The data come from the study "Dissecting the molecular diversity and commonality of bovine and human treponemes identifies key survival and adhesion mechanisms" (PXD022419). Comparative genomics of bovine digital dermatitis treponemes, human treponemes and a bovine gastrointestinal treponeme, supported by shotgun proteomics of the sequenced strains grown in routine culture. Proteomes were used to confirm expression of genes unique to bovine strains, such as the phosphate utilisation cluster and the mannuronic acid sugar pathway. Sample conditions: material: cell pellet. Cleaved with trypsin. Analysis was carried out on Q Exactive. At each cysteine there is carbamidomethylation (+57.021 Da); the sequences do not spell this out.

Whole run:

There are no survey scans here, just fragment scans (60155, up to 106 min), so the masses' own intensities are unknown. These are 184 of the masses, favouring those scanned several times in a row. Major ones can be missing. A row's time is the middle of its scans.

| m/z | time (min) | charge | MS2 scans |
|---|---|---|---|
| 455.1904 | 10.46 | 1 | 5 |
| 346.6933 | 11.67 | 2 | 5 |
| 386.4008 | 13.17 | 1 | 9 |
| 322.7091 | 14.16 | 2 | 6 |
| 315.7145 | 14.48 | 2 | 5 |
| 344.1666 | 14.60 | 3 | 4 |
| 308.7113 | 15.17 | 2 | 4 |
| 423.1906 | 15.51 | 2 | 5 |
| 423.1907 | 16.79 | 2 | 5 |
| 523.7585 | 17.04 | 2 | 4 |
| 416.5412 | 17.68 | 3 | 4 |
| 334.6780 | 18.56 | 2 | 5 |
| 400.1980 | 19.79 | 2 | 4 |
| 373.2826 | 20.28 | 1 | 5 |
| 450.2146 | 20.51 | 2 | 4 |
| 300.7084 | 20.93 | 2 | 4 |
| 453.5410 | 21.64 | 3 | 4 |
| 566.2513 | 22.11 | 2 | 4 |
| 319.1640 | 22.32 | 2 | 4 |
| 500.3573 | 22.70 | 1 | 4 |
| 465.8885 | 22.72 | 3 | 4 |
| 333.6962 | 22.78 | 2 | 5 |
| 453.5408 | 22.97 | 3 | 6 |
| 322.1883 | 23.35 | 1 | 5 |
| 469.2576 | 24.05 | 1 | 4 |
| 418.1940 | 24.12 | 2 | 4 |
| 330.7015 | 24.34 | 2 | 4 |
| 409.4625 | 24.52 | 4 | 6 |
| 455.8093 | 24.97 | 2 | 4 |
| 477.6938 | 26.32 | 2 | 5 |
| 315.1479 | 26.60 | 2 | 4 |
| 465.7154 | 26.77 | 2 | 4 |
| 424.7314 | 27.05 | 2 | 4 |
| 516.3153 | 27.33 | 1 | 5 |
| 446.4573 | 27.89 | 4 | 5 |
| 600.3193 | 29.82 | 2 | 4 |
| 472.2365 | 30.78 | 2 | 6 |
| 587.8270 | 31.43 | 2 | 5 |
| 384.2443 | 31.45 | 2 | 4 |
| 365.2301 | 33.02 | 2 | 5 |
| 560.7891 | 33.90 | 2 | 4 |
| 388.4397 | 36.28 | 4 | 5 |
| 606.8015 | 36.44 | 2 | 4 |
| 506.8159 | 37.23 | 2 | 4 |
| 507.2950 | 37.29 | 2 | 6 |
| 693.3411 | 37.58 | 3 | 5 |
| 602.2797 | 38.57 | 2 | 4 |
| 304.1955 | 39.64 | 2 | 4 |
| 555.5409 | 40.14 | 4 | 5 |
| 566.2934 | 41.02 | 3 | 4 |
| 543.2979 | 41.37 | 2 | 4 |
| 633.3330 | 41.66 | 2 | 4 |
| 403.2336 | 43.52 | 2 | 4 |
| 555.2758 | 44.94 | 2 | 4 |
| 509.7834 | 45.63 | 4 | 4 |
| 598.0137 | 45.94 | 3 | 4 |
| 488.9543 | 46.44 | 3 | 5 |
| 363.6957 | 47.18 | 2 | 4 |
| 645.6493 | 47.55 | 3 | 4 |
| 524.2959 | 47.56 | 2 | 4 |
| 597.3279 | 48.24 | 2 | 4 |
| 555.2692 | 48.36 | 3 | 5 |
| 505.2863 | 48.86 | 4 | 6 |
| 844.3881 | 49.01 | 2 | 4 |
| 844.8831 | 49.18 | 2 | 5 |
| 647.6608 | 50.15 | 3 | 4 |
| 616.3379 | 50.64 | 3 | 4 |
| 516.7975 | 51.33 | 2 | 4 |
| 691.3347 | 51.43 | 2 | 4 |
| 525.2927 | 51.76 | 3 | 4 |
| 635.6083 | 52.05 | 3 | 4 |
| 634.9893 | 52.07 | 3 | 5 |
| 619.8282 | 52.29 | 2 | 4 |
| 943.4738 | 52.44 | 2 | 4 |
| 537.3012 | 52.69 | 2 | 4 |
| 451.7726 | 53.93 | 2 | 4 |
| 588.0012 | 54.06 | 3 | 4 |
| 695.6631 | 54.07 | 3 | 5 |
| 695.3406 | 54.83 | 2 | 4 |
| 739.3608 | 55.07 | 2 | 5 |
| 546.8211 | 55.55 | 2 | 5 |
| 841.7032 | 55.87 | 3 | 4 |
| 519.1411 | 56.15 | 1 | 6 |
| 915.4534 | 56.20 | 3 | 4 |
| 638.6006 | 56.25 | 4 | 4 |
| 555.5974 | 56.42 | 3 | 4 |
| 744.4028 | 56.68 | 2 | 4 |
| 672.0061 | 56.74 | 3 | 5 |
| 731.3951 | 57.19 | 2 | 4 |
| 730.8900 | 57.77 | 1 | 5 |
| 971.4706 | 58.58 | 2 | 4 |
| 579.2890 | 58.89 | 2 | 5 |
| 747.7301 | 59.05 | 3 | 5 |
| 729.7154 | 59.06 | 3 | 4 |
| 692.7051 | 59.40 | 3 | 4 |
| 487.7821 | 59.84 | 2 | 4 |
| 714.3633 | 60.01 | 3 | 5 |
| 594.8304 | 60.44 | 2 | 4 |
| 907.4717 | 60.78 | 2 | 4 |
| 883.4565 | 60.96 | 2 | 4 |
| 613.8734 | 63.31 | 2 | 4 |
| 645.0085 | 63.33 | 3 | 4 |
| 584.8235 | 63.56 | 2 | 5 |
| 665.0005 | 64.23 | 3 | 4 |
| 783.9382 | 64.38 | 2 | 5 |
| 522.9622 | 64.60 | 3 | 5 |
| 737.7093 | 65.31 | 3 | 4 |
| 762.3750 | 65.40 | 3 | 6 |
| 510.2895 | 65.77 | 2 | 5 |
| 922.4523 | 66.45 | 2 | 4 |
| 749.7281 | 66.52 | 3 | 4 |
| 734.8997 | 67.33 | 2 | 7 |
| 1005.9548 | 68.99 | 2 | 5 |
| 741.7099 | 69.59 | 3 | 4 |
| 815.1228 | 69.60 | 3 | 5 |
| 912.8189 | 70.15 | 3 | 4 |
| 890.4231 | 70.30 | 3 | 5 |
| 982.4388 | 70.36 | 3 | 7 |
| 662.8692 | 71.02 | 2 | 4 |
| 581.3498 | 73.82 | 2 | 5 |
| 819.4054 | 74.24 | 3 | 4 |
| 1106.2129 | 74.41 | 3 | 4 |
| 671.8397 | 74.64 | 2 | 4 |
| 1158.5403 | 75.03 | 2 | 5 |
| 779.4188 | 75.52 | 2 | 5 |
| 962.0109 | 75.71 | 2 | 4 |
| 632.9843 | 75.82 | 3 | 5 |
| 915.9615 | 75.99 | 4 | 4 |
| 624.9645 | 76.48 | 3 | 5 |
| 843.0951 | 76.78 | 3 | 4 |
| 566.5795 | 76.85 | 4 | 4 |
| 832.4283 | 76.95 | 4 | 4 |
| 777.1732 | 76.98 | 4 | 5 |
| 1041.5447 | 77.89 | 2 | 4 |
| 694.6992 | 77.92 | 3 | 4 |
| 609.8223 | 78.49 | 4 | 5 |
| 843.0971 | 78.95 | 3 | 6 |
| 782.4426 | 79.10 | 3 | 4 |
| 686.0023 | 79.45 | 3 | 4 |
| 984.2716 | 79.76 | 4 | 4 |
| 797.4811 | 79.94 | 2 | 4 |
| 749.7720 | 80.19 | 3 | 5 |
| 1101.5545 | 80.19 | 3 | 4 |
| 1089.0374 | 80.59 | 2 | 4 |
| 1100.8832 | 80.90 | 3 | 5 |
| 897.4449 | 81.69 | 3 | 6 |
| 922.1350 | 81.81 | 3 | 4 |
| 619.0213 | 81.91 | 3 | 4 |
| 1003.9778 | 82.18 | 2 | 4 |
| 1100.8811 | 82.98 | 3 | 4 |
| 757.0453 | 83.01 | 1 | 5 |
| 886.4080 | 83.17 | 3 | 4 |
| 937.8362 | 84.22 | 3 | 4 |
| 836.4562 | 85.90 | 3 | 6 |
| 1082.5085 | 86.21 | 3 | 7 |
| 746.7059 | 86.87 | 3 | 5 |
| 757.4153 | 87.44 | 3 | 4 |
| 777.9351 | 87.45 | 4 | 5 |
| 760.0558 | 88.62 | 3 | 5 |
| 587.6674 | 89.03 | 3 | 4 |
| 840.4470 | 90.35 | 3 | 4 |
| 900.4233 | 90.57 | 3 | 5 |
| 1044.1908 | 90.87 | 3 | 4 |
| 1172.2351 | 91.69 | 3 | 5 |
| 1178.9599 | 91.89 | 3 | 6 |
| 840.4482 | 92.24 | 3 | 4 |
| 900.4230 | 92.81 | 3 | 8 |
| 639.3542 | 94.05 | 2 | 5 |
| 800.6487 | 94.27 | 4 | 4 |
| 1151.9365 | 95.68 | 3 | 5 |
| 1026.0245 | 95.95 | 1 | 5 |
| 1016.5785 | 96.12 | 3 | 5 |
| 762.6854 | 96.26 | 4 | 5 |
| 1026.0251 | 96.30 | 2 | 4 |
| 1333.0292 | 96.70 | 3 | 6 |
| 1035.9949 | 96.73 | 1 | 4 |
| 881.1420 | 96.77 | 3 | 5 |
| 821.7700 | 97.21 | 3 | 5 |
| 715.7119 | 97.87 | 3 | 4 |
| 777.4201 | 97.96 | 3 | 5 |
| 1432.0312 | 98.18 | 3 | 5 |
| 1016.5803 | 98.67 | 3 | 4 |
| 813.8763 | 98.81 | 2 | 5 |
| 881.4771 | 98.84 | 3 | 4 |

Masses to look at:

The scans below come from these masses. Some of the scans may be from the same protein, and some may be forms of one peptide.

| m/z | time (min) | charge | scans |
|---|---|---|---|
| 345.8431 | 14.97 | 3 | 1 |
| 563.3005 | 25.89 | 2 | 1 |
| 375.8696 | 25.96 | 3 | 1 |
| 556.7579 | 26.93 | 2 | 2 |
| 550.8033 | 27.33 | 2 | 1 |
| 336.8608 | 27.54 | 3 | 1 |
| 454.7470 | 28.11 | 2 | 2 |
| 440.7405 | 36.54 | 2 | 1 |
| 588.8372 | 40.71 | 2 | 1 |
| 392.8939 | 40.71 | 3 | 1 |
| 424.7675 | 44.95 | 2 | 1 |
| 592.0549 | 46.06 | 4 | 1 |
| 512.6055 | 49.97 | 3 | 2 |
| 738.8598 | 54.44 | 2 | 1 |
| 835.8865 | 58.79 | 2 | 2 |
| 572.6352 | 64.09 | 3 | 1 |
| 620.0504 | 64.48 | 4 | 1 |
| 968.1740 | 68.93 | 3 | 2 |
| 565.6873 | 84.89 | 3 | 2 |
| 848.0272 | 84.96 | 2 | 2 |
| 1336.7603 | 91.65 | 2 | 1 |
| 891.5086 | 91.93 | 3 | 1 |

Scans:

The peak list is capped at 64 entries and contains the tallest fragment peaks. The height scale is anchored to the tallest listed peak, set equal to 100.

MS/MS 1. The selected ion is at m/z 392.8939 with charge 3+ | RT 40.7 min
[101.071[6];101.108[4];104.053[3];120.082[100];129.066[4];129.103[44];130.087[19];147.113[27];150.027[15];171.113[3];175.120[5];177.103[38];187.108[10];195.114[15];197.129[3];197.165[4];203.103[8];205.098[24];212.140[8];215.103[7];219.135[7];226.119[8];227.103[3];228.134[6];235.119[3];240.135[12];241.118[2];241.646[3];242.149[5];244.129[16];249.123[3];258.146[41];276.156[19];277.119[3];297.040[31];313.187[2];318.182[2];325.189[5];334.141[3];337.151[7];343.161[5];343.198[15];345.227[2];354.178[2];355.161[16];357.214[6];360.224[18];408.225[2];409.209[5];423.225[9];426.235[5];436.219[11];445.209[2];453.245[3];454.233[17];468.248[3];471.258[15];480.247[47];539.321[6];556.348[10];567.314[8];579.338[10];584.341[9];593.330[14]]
Best candidate: KDVQILGFEK (near certain, 99%)
Source protein: Nucleotide sugar dehydrogenase (wbpA, A0A0B7GPC0, Treponema phagedenis)
Fragment matches:
imm(Q): 101.071
a_1: 101.108
imm(F): 120.082
y_1-H2O: 129.103
y_1-NH3: 130.087
y_1: 147.113
internal-LG: 171.113
internal-GF-CO: 177.103
internal-DV-CO: 187.108
internal-GF: 205.098
internal-DV: 215.103
b_2-H2O: 226.119
b_2-NH3: 227.103
internal-VQ: 228.134
internal-QI: 242.149
b_2: 244.129
internal-FE-CO: 249.123
y_2-H2O: 258.146
y_2: 276.156
internal-FE: 277.119
internal-LGF: 318.182
b_3-H2O: 325.189
internal-GFE: 334.141
internal-DVQ: 343.161
b_3: 343.198
y_3: 423.225
b_4-H2O: 453.245
b_4-NH3: 454.233
b_4: 471.258
y_4: 480.247
a_5: 556.348
b_5-NH3: 567.314
b_5: 584.341
y_5: 593.330

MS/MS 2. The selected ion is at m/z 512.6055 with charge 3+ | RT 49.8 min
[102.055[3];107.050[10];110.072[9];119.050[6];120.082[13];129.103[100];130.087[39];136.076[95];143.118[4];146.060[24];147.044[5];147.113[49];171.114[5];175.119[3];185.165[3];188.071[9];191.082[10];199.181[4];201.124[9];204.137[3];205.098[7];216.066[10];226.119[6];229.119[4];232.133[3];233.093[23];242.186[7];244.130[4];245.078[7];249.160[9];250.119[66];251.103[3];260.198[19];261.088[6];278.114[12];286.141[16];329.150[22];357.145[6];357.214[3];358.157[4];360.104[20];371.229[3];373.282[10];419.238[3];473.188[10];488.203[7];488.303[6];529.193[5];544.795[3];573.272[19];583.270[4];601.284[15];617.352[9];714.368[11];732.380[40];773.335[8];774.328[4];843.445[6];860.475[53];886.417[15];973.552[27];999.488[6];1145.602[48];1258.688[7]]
Best candidate: NYIGDIKDEDLLK (near certain, 99%)
Source protein: Nucleotide sugar dehydrogenase (wbpA, A0A0B7GPC0, Treponema phagedenis)
Fragment matches:
imm(E): 102.055
y_1-H2O: 129.103
y_1-NH3: 130.087
imm(Y): 136.076
internal-IG-CO: 143.118
y_1: 147.113
internal-IG: 171.114
internal-DI-CO: 201.124
internal-DI: 229.119
y_2-H2O: 242.186
internal-KD: 244.130
internal-DE: 245.078
a_2: 250.119
y_2: 260.198
b_2-NH3: 261.088
b_2: 278.114
internal-IGD: 286.141
internal-DIK: 357.214
internal-DED: 360.104
y_3: 373.282
internal-DEDL: 473.188
internal-KDED: 488.203
y_4: 488.303
y_9^2+: 544.795
y_5: 617.352
y_6-H2O: 714.368
y_6: 732.380
y_7-NH3: 843.445
y_7: 860.475
y_8: 973.552
y_10: 1145.602
y_11: 1258.688

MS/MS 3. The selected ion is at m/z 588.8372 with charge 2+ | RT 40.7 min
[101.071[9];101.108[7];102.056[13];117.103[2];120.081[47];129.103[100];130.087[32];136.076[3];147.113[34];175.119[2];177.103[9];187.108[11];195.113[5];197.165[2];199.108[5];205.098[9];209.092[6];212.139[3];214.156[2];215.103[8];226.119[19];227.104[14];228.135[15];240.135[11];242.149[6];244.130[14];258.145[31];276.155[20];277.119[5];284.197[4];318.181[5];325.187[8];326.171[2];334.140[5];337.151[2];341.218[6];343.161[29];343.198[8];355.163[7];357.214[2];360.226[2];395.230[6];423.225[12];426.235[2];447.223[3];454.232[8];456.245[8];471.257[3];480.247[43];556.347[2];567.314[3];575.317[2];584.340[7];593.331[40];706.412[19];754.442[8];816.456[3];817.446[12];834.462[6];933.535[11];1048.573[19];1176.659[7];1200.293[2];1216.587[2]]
Same neutral mass as scan 1, at another charge and at about the same time. Recurring here: that scan's b_3, b_4, b_5, y_1, y_2, y_3, y_4 and y_5.
Best candidate: KDVQILGFEK (near certain, 99%)
Source protein: Nucleotide sugar dehydrogenase (wbpA, A0A0B7GPC0, Treponema phagedenis)
Fragment matches:
imm(Q): 101.071
a_1: 101.108
imm(E): 102.056
imm(F): 120.081
y_1-H2O: 129.103
y_1-NH3: 130.087
y_1: 147.113
internal-GF-CO: 177.103
internal-DV-CO: 187.108
internal-GF: 205.098
internal-QI-CO: 214.156
internal-DV: 215.103
b_2-H2O: 226.119
b_2-NH3: 227.104
internal-VQ: 228.135
internal-QI: 242.149
b_2: 244.130
y_2-H2O: 258.145
y_2: 276.155
internal-FE: 277.119
internal-ILG: 284.197
internal-LGF: 318.181
b_3-H2O: 325.187
b_3-NH3: 326.171
internal-GFE: 334.140
internal-VQI: 341.218
internal-DVQ: 343.161
b_3: 343.198
y_3: 423.225
internal-LGFE: 447.223
b_4-NH3: 454.232
internal-DVQI: 456.245
b_4: 471.257
y_4: 480.247
a_5: 556.347
b_5-NH3: 567.314
y_5-H2O: 575.317
b_5: 584.340
y_5: 593.331
y_6: 706.412
b_7: 754.442
y_7-H2O: 816.456
y_7-NH3: 817.446
y_7: 834.462
y_8: 933.535
y_9: 1048.573
prec: 1176.659

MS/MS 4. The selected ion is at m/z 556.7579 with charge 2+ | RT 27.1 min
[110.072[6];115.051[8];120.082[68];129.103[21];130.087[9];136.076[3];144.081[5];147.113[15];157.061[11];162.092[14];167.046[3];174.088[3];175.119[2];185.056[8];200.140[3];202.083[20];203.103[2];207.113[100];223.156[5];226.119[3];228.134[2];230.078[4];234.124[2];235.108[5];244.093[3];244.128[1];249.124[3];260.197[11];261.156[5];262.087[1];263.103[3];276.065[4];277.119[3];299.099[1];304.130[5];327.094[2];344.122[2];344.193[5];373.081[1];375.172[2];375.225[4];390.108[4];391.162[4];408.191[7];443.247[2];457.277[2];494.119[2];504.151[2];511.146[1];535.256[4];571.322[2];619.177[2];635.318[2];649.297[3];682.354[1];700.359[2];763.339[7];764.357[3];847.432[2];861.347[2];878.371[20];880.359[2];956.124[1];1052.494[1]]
Best candidate: SNFENIM[Oxidation]NK (near certain, 99%)
Source protein: Nucleotide sugar dehydrogenase (wbpA, A0A0B7GPC0, Treponema phagedenis)
Fragment matches:
imm(F): 120.082
y_1-H2O: 129.103
y_1-NH3: 130.087
y_1: 147.113
a_2: 174.088
b_2-NH3: 185.056
b_2: 202.083
y_2-NH3: 244.128
y_2: 261.156
y_3-CH4SO: 344.193
internal-NIM[Oxidation]: 375.172
y_3-NH3: 391.162
y_3: 408.191
y_4-CH4SO: 457.277
y_5-CH4SO: 571.322
y_5: 635.318
y_6-CH4SO: 700.359
y_6: 764.357
y_7-CH4SO: 847.432
Likely interfering peptide: SFDNNCDLK [z=2] - b_2 235.108, y_2 260.197, y_3 375.225, y_4 535.256, y_5 649.297, y_6 763.339, y_7 878.371

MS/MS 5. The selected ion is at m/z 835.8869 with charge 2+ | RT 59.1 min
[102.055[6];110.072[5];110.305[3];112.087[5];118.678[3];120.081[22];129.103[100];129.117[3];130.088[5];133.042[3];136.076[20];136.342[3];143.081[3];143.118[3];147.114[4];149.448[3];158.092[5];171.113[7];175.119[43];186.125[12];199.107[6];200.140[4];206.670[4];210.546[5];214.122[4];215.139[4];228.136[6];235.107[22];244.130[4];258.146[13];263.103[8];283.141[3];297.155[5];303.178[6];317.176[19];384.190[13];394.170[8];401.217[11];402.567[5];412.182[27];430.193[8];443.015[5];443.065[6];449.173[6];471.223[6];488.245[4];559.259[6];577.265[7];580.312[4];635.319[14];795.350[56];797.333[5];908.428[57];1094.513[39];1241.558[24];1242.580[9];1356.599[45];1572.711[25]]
Best candidate: EGKDFWLCFSPER (near certain, 99%)
Source protein: Nucleotide sugar dehydrogenase (wbpA, A0A0B7GPC0, Treponema phagedenis)
Fragment matches:
a_1: 102.055
imm(R-NH3): 112.087
imm(F): 120.081
imm(C(cam)): 133.042
y_1-NH3: 158.092
y_1: 175.119
internal-GK: 186.125
internal-FS: 235.107
internal-KD: 244.130
internal-DF: 263.103
b_3-H2O: 297.155
y_3-NH3: 384.190
y_3: 401.217
b_4-H2O: 412.182
b_4: 430.193
y_4-NH3: 471.223
y_4: 488.245
b_5-H2O: 559.259
b_5: 577.265
y_5: 635.319
y_6: 795.350
y_7: 908.428
y_8: 1094.513
y_9: 1241.558
y_10: 1356.599

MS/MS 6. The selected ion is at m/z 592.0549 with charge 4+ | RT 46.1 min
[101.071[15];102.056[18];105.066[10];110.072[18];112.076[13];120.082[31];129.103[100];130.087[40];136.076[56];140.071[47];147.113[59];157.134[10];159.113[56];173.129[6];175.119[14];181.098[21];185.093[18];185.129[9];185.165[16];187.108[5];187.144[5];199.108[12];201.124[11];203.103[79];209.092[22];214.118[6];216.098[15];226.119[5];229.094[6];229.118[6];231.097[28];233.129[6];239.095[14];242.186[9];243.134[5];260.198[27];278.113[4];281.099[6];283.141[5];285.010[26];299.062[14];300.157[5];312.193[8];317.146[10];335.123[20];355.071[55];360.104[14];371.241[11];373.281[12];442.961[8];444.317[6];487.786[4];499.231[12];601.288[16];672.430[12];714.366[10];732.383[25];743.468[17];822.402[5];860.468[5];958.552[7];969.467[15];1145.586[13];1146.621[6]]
Against scan 2, this peptide measures about 829.40 Da heavier. Recurring here: scan 2's y_1, y_2, y_3, y_6, y_7 and y_10.
Best candidate: TESVNNGKNYIGDIKDEDLLK (very likely, 90%)
Source protein: Nucleotide sugar dehydrogenase (wbpA, A0A0B7GPC0, Treponema phagedenis)
Fragment matches:
imm(E): 102.056
y_1-H2O: 129.103
y_1-NH3: 130.087
imm(Y): 136.076
y_1: 147.113
y_3^2+: 187.144
a_2: 203.103
b_2: 231.097
y_2-H2O: 242.186
y_2: 260.198
internal-DED: 360.104
y_3: 373.281
y_6-H2O: 714.366
y_6: 732.383
y_7: 860.468
y_10: 1145.586

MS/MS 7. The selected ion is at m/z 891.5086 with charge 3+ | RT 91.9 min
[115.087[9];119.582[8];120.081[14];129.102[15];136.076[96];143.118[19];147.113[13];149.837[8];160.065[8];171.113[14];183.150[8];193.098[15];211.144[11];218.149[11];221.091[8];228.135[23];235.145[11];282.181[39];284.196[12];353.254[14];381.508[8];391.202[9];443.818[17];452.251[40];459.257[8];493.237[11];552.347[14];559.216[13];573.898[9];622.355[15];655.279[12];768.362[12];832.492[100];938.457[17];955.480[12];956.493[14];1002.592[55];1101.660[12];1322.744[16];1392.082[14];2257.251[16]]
Best candidate: INSNNELIGIIGLGYVGLPLAVSFAK (very likely, 90%)
Source protein: Nucleotide sugar dehydrogenase (wbpA, A0A0B7GPC0, Treponema phagedenis)
Fragment matches:
imm(F): 120.081
y_1-H2O: 129.102
imm(Y): 136.076
internal-IG-CO: 143.118
y_1: 147.113
internal-IG: 171.113
internal-LP-CO: 183.150
internal-GY-CO: 193.098
internal-LP: 211.144
y_2: 218.149
internal-GY: 221.091
b_2: 228.135
internal-PLA: 282.181
internal-LIG: 284.196
y_4: 452.251
y_6: 622.355
b_6-NH3: 655.279
b_7-NH3: 768.362
y_8: 832.492
b_9-NH3: 938.457
b_9: 955.480
y_10: 1002.592
y_11: 1101.660

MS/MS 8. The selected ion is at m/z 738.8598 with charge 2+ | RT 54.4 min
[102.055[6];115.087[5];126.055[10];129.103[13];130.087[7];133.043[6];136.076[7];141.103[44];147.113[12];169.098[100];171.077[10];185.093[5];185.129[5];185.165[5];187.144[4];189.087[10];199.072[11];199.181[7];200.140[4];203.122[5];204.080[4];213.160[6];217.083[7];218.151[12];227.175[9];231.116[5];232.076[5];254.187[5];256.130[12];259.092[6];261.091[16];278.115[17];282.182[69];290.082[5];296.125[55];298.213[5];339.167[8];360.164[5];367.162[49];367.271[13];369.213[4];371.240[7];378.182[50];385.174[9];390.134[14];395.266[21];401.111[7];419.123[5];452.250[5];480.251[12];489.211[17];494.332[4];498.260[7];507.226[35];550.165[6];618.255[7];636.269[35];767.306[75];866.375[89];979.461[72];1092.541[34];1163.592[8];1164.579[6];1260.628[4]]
Best candidate: ESPALLVMEECAK (near certain, 99%)
Source protein: Nucleotide sugar dehydrogenase (wbpA, A0A0B7GPC0, Treponema phagedenis)
Fragment matches:
a_1: 102.055
y_1-H2O: 129.103
y_1-NH3: 130.087
imm(C(cam)): 133.043
internal-PA-CO: 141.103
y_1: 147.113
internal-PA: 169.098
internal-SP: 185.093
internal-AL: 185.129
internal-LV-CO: 185.165
a_2: 189.087
b_2-H2O: 199.072
internal-LL-CO: 199.181
y_2-H2O: 200.140
internal-VM-CO: 203.122
internal-CA-CO: 204.080
internal-LV: 213.160
b_2: 217.083
y_2: 218.151
internal-LL: 227.175
internal-VM: 231.116
internal-CA: 232.076
internal-SPA: 256.130
internal-EE: 259.092
internal-ME: 261.091
internal-PAL: 282.182
internal-EC: 290.082
b_3-H2O: 296.125
internal-ALL: 298.213
b_4-H2O: 367.162
internal-SPAL: 369.213
y_3: 378.182
b_4: 385.174
internal-MEE: 390.134
internal-PALL: 395.266
internal-EEC-H2O: 401.111
internal-EEC: 419.123
b_5-H2O: 480.251
y_4-H2O: 489.211
internal-PALLV: 494.332
b_5: 498.260
y_4: 507.226
internal-MEEC: 550.165
y_5-H2O: 618.255
y_5: 636.269
y_6: 767.306
y_7: 866.375
y_8: 979.461
y_9: 1092.541
y_10: 1163.592
y_11: 1260.628

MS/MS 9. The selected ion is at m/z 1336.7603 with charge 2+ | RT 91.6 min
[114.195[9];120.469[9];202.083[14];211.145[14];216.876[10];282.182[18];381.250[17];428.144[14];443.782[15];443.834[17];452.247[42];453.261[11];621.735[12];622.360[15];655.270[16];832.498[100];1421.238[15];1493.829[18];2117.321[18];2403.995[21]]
Same neutral mass as scan 7, at another charge and at about the same time. Recurring here: scan 7's y_4, y_6 and y_8.
Best candidate: INSNNELIGIIGLGYVGLPLAVSFAK (toss-up, 60%)
Source protein: Nucleotide sugar dehydrogenase (wbpA, A0A0B7GPC0, Treponema phagedenis), if the peptide is right
Fragment matches:
internal-NS: 202.083
internal-LP: 211.145
internal-PLA: 282.182
internal-GLPL: 381.250
y_4: 452.247
y_6: 622.360
b_6-NH3: 655.270
y_8: 832.498

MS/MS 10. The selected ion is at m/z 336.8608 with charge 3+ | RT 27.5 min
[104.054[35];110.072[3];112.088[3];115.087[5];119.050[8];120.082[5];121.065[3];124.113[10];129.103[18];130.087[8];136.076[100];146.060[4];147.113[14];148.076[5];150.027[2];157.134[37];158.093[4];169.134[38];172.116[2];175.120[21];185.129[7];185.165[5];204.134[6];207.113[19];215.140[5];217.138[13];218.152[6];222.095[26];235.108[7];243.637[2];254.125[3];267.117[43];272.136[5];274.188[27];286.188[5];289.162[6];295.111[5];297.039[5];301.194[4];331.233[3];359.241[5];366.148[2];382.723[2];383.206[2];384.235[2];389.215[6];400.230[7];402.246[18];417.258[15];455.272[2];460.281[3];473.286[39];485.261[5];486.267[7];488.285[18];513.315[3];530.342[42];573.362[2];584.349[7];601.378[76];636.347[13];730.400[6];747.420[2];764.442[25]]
Best candidate: IMYALNRK (near certain, 99%)
Source protein: Nucleotide sugar dehydrogenase (wbpA, A0A0B7GPC0, Treponema phagedenis)
Fragment matches:
imm(M): 104.054
imm(R-NH3): 112.088
y_1-H2O: 129.103
y_1-NH3: 130.087
imm(Y): 136.076
y_1: 147.113
internal-AL-CO: 157.134
internal-AL: 185.129
internal-YA-CO: 207.113
a_2: 217.138
internal-YA: 235.108
internal-MY-CO: 267.117
y_2-NH3: 286.188
internal-MY: 295.111
y_5^2+: 301.194
internal-MYA: 366.148
y_6^2+: 382.723
internal-LNR: 384.235
y_3-NH3: 400.230
y_3: 417.258
internal-ALNR: 455.272
y_4-NH3: 513.315
y_4: 530.342
y_5-NH3: 584.349
y_5: 601.378
y_6-NH3: 747.420
y_6: 764.442

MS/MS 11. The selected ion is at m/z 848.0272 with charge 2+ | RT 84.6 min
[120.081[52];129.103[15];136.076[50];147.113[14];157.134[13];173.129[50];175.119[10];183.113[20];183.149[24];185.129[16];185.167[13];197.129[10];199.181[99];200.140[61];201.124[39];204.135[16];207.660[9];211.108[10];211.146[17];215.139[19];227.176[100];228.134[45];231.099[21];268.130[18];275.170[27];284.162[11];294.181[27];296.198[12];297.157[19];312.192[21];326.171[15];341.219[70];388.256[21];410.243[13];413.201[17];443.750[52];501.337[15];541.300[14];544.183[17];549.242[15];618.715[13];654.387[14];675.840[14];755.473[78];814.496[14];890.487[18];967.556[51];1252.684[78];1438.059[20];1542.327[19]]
Best candidate: LINISLINELALLAGK (near certain, 99%)
Source protein: Nucleotide sugar dehydrogenase (wbpA, A0A0B7GPC0, Treponema phagedenis)
Fragment matches:
y_1-H2O: 129.103
y_1: 147.113
a_2: 199.181
y_2: 204.135
b_2: 227.176
y_3: 275.170
b_3: 341.219
y_4: 388.256
y_5: 501.337
y_8: 814.496

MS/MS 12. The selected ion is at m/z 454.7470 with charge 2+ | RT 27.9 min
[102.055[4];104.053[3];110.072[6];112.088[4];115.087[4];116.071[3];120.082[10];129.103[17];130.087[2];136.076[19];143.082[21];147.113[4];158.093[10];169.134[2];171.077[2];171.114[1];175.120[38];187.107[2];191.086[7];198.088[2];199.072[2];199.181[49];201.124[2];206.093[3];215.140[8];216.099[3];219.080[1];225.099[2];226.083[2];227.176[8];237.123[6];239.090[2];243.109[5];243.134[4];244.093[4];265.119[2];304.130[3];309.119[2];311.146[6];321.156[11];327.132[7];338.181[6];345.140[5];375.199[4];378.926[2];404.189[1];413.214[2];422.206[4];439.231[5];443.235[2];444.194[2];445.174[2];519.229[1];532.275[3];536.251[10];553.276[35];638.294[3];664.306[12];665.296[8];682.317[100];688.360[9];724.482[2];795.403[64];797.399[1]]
Best candidate: ILENTYR (near certain, 99%)
Source protein: Nucleotide sugar dehydrogenase (wbpA, A0A0B7GPC0, Treponema phagedenis)
Fragment matches:
imm(E): 102.055
imm(R-NH3): 112.088
imm(Y): 136.076
y_1-NH3: 158.093
y_1: 175.120
internal-NT-H2O: 198.088
a_2: 199.181
internal-LE-CO: 215.140
internal-NT: 216.099
internal-EN-H2O: 226.083
b_2: 227.176
internal-TY-CO: 237.123
internal-LE: 243.134
internal-EN: 244.093
internal-TY: 265.119
y_2-NH3: 321.156
internal-ENT-H2O: 327.132
y_2: 338.181
internal-ENT: 345.140
y_3-NH3: 422.206
y_3: 439.231
y_4-NH3: 536.251
y_4: 553.276
y_5-H2O: 664.306
y_5-NH3: 665.296
y_5: 682.317
y_6: 795.403

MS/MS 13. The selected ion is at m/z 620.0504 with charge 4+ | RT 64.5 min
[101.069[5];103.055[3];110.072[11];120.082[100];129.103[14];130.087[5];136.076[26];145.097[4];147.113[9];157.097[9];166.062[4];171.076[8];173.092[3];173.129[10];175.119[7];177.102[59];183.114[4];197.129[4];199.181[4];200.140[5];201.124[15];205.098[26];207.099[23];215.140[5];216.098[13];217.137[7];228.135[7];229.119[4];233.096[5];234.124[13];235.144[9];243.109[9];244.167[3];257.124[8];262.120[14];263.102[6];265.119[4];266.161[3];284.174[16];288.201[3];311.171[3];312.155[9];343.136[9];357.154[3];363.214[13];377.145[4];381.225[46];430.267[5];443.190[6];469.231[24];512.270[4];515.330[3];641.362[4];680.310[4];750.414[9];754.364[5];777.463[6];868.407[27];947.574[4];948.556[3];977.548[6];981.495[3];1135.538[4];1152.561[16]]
Best candidate: GFNFDLTMINTAGNINNQMPHK (very likely, 90%)
Source protein: Nucleotide sugar dehydrogenase (wbpA, A0A0B7GPC0, Treponema phagedenis)
Fragment matches:
imm(H): 110.072
imm(F): 120.082
y_1-H2O: 129.103
y_1-NH3: 130.087
internal-TA-CO: 145.097
y_1: 147.113
internal-TA: 173.092
a_2: 177.102
internal-LT-H2O: 197.129
internal-IN-CO: 200.140
internal-DL-CO: 201.124
b_2: 205.098
internal-LT: 215.140
internal-NT: 216.098
internal-IN: 228.135
internal-DL: 229.119
internal-TM: 233.096
internal-FN-CO: 234.124
internal-NQ: 243.109
internal-FN: 262.120
internal-FD: 263.102
y_2-H2O: 266.161
y_2: 284.174
y_5-NH3^2+: 312.155
internal-NNQ: 357.154
y_3-H2O: 363.214
internal-NFD: 377.145
y_3: 381.225
y_4: 512.270
y_6: 754.364
y_7: 868.407
y_8: 981.495
b_10-H2O: 1135.538
y_10: 1152.561

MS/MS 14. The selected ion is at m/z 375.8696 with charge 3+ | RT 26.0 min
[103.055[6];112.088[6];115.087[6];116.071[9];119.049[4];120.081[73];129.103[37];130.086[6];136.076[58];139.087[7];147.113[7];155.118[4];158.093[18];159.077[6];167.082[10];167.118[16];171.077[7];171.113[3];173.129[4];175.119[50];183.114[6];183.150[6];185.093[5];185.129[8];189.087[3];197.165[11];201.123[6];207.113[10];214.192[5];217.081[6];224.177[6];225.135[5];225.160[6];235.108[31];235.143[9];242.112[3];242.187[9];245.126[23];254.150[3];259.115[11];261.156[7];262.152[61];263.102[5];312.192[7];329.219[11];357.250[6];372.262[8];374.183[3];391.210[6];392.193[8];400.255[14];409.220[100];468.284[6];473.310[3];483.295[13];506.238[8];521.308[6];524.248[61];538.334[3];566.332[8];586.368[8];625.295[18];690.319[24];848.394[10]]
Best candidate: KLSATTDFSR (near certain, 99%)
Source protein: Nucleotide sugar dehydrogenase (wbpA, A0A0B7GPC0, Treponema phagedenis)
Fragment matches:
imm(R-NH3): 112.088
imm(F): 120.081
y_1-NH3: 158.093
internal-SA: 159.077
internal-LS-CO: 173.129
y_1: 175.119
internal-LS-H2O: 183.114
internal-TD-CO: 189.087
internal-LS: 201.123
internal-FS-CO: 207.113
a_2: 214.192
internal-TD: 217.081
b_2-H2O: 224.177
b_2-NH3: 225.160
internal-FS: 235.108
b_2: 242.187
y_2-NH3: 245.126
y_2: 262.152
internal-DF: 263.102
b_3-NH3: 312.192
b_3: 329.219
a_4: 372.262
y_3-H2O: 391.210
y_3-NH3: 392.193
b_4: 400.255
y_3: 409.220
b_5-H2O: 483.295
y_4-H2O: 506.238
y_4: 524.248
y_5: 625.295

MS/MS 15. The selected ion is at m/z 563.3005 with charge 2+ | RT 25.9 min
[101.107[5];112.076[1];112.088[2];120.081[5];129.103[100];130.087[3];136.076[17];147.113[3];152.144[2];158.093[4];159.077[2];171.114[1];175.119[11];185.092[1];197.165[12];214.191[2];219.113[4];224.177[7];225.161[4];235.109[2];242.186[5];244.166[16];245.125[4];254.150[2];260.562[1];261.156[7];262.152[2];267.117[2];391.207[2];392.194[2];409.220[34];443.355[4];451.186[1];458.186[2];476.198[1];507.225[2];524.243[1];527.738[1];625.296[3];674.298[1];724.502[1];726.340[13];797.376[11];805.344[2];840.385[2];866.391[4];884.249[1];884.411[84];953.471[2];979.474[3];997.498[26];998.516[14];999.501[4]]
Same neutral mass as scan 14, in a different charge state and at about the same time. The peaks in common include that scan's b_2, y_1, y_2, y_3, y_4 and y_5.
Best candidate: KLSATTDFSR (near certain, 99%)
Source protein: Nucleotide sugar dehydrogenase (wbpA, A0A0B7GPC0, Treponema phagedenis)
Fragment matches:
a_1: 101.107
imm(R-NH3): 112.088
imm(F): 120.081
y_1-NH3: 158.093
internal-SA: 159.077
y_1: 175.119
a_2: 214.191
b_2-H2O: 224.177
b_2-NH3: 225.161
internal-FS: 235.109
b_2: 242.186
y_2-NH3: 245.125
y_2: 262.152
y_3-H2O: 391.207
y_3-NH3: 392.194
y_3: 409.220
internal-TDFS: 451.186
y_4-NH3: 507.225
y_4: 524.243
y_5: 625.296
y_6: 726.340
y_7: 797.376
y_8-H2O: 866.391
y_8: 884.411
y_9-H2O: 979.474
y_9: 997.498

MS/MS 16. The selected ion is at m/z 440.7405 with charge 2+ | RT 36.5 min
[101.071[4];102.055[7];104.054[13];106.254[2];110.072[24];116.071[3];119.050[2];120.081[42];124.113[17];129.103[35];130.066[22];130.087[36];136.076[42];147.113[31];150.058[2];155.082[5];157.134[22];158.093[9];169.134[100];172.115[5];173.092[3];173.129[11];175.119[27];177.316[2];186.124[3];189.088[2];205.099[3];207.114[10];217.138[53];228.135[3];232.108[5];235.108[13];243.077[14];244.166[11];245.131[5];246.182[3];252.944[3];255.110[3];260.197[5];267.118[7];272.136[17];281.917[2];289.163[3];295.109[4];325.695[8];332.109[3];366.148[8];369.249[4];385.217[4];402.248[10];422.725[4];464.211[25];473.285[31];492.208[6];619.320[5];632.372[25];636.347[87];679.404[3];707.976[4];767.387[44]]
Relative to scan 10, this peptide measures about 128.09 Da lighter. Shifted by that mass: scan 10's y_3 to 289.163 (y_2 here), y_4 to 402.248 (y_3 here), y_5 to 473.285 (y_4 here), y_6 to 636.347 (y_5 here).
Best candidate: IMYALNR (near certain, 99%)
Source protein: Nucleotide sugar dehydrogenase (wbpA, A0A0B7GPC0, Treponema phagedenis)
Fragment matches:
imm(M): 104.054
imm(Y): 136.076
y_1-NH3: 158.093
y_1: 175.119
a_2: 217.138
b_2: 245.131
y_2-NH3: 272.136
y_2: 289.163
internal-MYA: 366.148
y_3-NH3: 385.217
y_3: 402.248
y_4: 473.285
y_5-NH3: 619.320
y_5: 636.347
y_6: 767.387

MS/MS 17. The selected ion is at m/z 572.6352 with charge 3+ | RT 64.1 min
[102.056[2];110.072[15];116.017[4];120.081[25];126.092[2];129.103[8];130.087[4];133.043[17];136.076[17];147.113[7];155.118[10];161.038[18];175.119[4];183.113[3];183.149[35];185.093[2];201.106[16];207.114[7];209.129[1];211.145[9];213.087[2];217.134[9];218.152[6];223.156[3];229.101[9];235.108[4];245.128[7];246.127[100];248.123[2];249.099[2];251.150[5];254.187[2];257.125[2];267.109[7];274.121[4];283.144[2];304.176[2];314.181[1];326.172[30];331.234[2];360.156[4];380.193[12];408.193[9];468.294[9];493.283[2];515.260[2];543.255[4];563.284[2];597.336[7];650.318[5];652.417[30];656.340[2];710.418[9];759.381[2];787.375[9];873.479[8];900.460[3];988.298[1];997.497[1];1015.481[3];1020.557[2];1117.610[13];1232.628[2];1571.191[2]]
Best candidate: CIPLDPFYLEHIAK (near certain, 99%)
Source protein: Nucleotide sugar dehydrogenase (wbpA, A0A0B7GPC0, Treponema phagedenis)
Fragment matches:
imm(E): 102.056
imm(H): 110.072
imm(F): 120.081
y_1-H2O: 129.103
y_1-NH3: 130.087
a_1: 133.043
imm(Y): 136.076
y_1: 147.113
internal-IP-CO: 183.149
internal-DP-CO: 185.093
internal-IP: 211.145
internal-DP: 213.087
internal-PF-CO: 217.134
y_2: 218.152
internal-HI-CO: 223.156
internal-PF: 245.128
a_2: 246.127
internal-EH-H2O: 249.099
internal-HI: 251.150
internal-EH: 267.109
b_2: 274.121
internal-PLD: 326.172
y_3: 331.234
internal-DPF: 360.156
internal-LEH: 380.193
internal-PFY: 408.193
y_4: 468.294
internal-YLEH: 543.255
y_5: 597.336
internal-PFYLE: 650.318
y_6: 710.418
internal-PFYLEH: 787.375
y_7: 873.479
y_8: 1020.557
y_9: 1117.610
y_10: 1232.628

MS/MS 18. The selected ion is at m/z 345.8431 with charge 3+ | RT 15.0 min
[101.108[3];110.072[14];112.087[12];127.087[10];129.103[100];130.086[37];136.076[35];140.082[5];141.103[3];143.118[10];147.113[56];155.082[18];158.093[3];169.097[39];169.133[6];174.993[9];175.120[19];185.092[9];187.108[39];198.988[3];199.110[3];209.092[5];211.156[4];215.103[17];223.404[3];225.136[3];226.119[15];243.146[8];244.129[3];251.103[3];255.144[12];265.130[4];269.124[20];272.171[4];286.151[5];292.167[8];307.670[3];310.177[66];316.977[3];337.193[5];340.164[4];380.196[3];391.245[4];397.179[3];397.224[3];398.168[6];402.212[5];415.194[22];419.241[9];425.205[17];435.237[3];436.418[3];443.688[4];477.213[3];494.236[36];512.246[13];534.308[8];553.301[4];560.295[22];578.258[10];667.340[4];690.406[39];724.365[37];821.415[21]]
Best candidate: VDPGNKDYK (near certain, 99%)
Source protein: Nucleotide sugar dehydrogenase (wbpA, A0A0B7GPC0, Treponema phagedenis)
Fragment matches:
imm(K): 101.108
y_1-H2O: 129.103
y_1-NH3: 130.086
imm(Y): 136.076
y_1: 147.113
a_2: 187.108
b_2: 215.103
internal-PGN: 269.124
y_2-H2O: 292.167
y_2: 310.177
prec-NH3^3+: 340.164
internal-GNKD: 415.194
y_3: 425.205
internal-PGNKD: 512.246
y_4: 553.301
y_5: 667.340
y_6: 724.365
y_7: 821.415

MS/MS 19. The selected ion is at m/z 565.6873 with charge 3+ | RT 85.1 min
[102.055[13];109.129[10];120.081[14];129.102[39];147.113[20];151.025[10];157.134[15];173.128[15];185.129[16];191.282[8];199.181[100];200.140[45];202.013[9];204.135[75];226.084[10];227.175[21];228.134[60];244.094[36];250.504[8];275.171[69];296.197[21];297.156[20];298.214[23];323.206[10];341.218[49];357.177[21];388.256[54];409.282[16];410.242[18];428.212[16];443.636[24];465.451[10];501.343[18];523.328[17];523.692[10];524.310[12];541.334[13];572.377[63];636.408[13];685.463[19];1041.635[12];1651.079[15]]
The same neutral mass as scan 11, at another charge and at about the same time. Recurring here: that scan's b_2, b_3, y_1, y_2, y_3, y_4 and y_5.
Best candidate: LINISLINELALLAGK (near certain, 99%)
Source protein: Nucleotide sugar dehydrogenase (wbpA, A0A0B7GPC0, Treponema phagedenis)
Fragment matches:
imm(E): 102.055
y_1-H2O: 129.102
y_1: 147.113
internal-LA-CO: 157.134
internal-LA: 185.129
a_2: 199.181
internal-IN-CO: 200.140
y_2: 204.135
internal-NE-H2O: 226.084
b_2: 227.175
internal-IN: 228.134
internal-NE: 244.094
y_3: 275.171
internal-LAL: 298.214
b_3-H2O: 323.206
b_3: 341.218
internal-INE: 357.177
y_4: 388.256
internal-NELA: 428.212
y_5: 501.343
b_5-H2O: 523.328
b_5-NH3: 524.310
b_5: 541.334
y_6: 572.377
b_6-H2O: 636.408
y_7: 685.463
y_10: 1041.635

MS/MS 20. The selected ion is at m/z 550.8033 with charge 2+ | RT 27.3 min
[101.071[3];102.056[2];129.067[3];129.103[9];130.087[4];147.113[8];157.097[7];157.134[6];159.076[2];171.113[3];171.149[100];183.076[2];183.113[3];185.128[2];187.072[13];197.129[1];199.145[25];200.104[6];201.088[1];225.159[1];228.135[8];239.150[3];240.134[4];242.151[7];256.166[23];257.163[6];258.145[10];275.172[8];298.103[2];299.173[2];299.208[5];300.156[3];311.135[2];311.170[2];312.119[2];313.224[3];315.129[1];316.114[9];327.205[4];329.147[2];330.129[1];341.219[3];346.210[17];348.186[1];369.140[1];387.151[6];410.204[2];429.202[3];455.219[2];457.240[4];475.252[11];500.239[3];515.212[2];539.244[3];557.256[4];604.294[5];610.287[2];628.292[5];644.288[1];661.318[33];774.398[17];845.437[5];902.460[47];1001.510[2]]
Best candidate: VVGALGEEAQK (near certain, 99%)
Source protein: Nucleotide sugar dehydrogenase (wbpA, A0A0B7GPC0, Treponema phagedenis)
Fragment matches:
imm(Q): 101.071
imm(E): 102.056
internal-GA: 129.067
y_1-H2O: 129.103
y_1-NH3: 130.087
y_1: 147.113
internal-VG: 157.097
internal-AL-CO: 157.134
internal-GE-CO: 159.076
internal-LG: 171.113
a_2: 171.149
internal-EA-H2O: 183.076
internal-AL: 185.128
internal-GE: 187.072
b_2: 199.145
internal-AQ: 200.104
internal-EA: 201.088
internal-VGA: 228.135
internal-GAL: 242.151
b_3: 256.166
y_2-H2O: 257.163
y_2-NH3: 258.145
y_2: 275.172
internal-GEE-H2O: 298.103
internal-GALG: 299.173
a_4: 299.208
internal-LGE: 300.156
internal-EAQ-H2O: 311.135
internal-EEA-H2O: 312.119
internal-GEE: 316.114
b_4: 327.205
internal-EAQ: 329.147
internal-EEA: 330.129
internal-VGAL: 341.219
y_3: 346.210
internal-GEEA: 387.151
internal-LGEE: 429.202
y_4-H2O: 457.240
y_4: 475.252
y_5: 604.294
y_6-NH3: 644.288
y_6: 661.318
y_7: 774.398
y_8: 845.437
y_9: 902.460

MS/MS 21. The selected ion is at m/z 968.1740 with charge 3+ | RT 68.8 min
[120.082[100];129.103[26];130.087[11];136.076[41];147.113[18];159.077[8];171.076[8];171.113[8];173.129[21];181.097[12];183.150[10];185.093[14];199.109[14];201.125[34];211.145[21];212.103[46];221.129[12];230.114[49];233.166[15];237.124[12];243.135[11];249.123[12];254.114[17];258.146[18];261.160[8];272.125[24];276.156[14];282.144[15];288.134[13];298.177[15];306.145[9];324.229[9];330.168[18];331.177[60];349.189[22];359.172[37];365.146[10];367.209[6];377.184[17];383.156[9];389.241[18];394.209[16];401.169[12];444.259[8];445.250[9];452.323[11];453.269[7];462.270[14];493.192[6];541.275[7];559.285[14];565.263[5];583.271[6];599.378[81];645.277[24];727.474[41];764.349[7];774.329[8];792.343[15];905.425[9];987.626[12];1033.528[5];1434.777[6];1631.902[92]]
Best candidate: AGTFISLESTTYPTTTEDFIKPIIEK (very likely, 90%)
Source protein: Nucleotide sugar dehydrogenase (wbpA, A0A0B7GPC0, Treponema phagedenis)
Fragment matches:
imm(F): 120.082
y_1-H2O: 129.103
y_1-NH3: 130.087
imm(Y): 136.076
y_1: 147.113
internal-GT: 159.077
internal-PT-CO: 171.113
internal-IS-CO: 173.129
internal-PT-H2O: 181.097
internal-PI-CO: 183.150
internal-PT: 199.109
internal-IS: 201.125
internal-PI: 211.145
b_3-H2O: 212.103
internal-TF-CO: 221.129
b_3: 230.114
internal-FI-CO: 233.166
internal-LE: 243.135
internal-TF: 249.123
y_2-H2O: 258.146
internal-FI: 261.160
y_2: 276.156
internal-GTF-H2O: 288.134
internal-GTF: 306.145
internal-PII: 324.229
internal-SLE: 330.168
a_4: 349.189
b_4-H2O: 359.172
b_4: 377.184
y_3: 389.241
internal-IKPI: 452.323
internal-PIIE: 453.269
internal-TEDF: 493.192
b_6-H2O: 559.285
y_5: 599.378
internal-PTTTED: 645.277
y_6: 727.474
y_8: 987.626
y_14: 1631.902

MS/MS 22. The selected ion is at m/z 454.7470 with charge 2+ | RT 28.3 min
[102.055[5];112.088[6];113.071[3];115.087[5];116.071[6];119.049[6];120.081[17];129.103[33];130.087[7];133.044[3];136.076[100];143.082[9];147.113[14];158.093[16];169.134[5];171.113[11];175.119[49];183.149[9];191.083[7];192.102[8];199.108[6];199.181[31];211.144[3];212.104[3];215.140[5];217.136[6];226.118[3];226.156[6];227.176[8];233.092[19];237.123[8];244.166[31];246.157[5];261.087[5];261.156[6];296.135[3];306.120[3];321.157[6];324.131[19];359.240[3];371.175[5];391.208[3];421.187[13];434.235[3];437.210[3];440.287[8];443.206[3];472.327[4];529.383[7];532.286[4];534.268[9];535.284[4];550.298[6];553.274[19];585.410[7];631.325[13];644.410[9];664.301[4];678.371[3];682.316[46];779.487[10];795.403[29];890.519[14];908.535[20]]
Same precursor as scan 12 and at about the same time. Shared peaks include that scan's b_2, y_1, y_4, y_5 and y_6.
Best candidate: ILENTYR (near certain, 99%)
Source protein: Nucleotide sugar dehydrogenase (wbpA, A0A0B7GPC0, Treponema phagedenis)
Fragment matches:
imm(E): 102.055
imm(R-NH3): 112.088
imm(Y): 136.076
y_1-NH3: 158.093
y_1: 175.119
a_2: 199.181
b_2: 227.176
y_2-NH3: 321.157
y_4: 553.274
y_5-H2O: 664.301
y_5: 682.316
y_6: 795.403

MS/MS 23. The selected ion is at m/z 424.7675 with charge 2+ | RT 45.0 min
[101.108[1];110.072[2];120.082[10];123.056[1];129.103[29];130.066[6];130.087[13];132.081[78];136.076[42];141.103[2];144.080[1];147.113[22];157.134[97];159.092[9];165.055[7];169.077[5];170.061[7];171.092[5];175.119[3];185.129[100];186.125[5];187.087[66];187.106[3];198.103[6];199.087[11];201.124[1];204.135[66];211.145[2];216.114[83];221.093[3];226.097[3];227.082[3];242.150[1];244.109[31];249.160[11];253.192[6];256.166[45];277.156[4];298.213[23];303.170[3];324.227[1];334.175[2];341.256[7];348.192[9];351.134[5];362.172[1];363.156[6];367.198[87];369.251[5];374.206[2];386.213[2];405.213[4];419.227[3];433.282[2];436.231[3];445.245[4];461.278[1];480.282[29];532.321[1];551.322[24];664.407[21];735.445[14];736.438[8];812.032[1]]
Best candidate: IALALYGK (near certain, 99%)
Source protein: Nucleotide sugar dehydrogenase (wbpA, A0A0B7GPC0, Treponema phagedenis)
Fragment matches:
imm(K): 101.108
y_1-H2O: 129.103
y_1-NH3: 130.087
imm(Y): 136.076
y_1: 147.113
a_2: 157.134
b_2: 185.129
y_2-H2O: 186.125
y_2-NH3: 187.106
y_2: 204.135
internal-YG: 221.093
internal-LY-CO: 249.160
internal-ALA: 256.166
internal-LY: 277.156
b_3: 298.213
internal-LYG: 334.175
a_4: 341.256
internal-ALY: 348.192
y_3: 367.198
b_4: 369.251
internal-ALYG: 405.213
internal-LALY: 461.278
y_4: 480.282
y_5: 551.322
y_6: 664.407
y_7: 735.445

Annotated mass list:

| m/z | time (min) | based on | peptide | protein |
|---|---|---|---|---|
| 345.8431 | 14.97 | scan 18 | VDPGNKDYK | wbpA |
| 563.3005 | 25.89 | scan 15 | KLSATTDFSR | wbpA |
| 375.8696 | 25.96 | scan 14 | KLSATTDFSR | wbpA |
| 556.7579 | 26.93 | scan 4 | SNFENIM[Oxidation]NK | wbpA |
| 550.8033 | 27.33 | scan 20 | VVGALGEEAQK | wbpA |
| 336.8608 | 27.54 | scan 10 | IMYALNRK | wbpA |
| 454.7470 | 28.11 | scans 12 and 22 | ILENTYR | wbpA |
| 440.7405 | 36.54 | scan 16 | IMYALNR | wbpA |
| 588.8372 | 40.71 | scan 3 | KDVQILGFEK | wbpA |
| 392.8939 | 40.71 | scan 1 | KDVQILGFEK | wbpA |
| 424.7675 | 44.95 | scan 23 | IALALYGK | wbpA |
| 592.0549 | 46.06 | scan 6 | TESVNNGKNYIGDIKDEDLLK | wbpA |
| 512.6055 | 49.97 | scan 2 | NYIGDIKDEDLLK | wbpA |
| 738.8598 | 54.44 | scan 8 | ESPALLVMEECAK | wbpA |
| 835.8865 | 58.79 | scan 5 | EGKDFWLCFSPER | wbpA |
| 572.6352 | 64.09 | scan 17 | CIPLDPFYLEHIAK | wbpA |
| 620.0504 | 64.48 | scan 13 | GFNFDLTMINTAGNINNQMPHK | wbpA |
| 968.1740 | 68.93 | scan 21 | AGTFISLESTTYPTTTEDFIKPIIEK | wbpA |
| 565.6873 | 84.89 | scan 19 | LINISLINELALLAGK | wbpA |
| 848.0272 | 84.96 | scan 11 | LINISLINELALLAGK | wbpA |
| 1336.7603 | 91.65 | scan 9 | INSNNELIGIIGLGYVGLPLAVSFAK (uncertain) | wbpA, if the peptide is right |
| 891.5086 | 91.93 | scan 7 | INSNNELIGIIGLGYVGLPLAVSFAK | wbpA |

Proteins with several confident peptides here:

- Scans 1, 2, 3, 4, 5, 6, 7, 8, 10, 11, 12, 13, 14, 15, 16, 17, 18, 19, 20, 21, 22 and 23: 18 peptides of Nucleotide sugar dehydrogenase (wbpA, A0A0B7GPC0, Treponema phagedenis). These scans cover residues 2-46, 51-71, 78-87, 126-151, 157-178, 185-203, 222-244, 276-311, 316-323 and 348-360 of its 440 residues. Scan 9 may belong here too.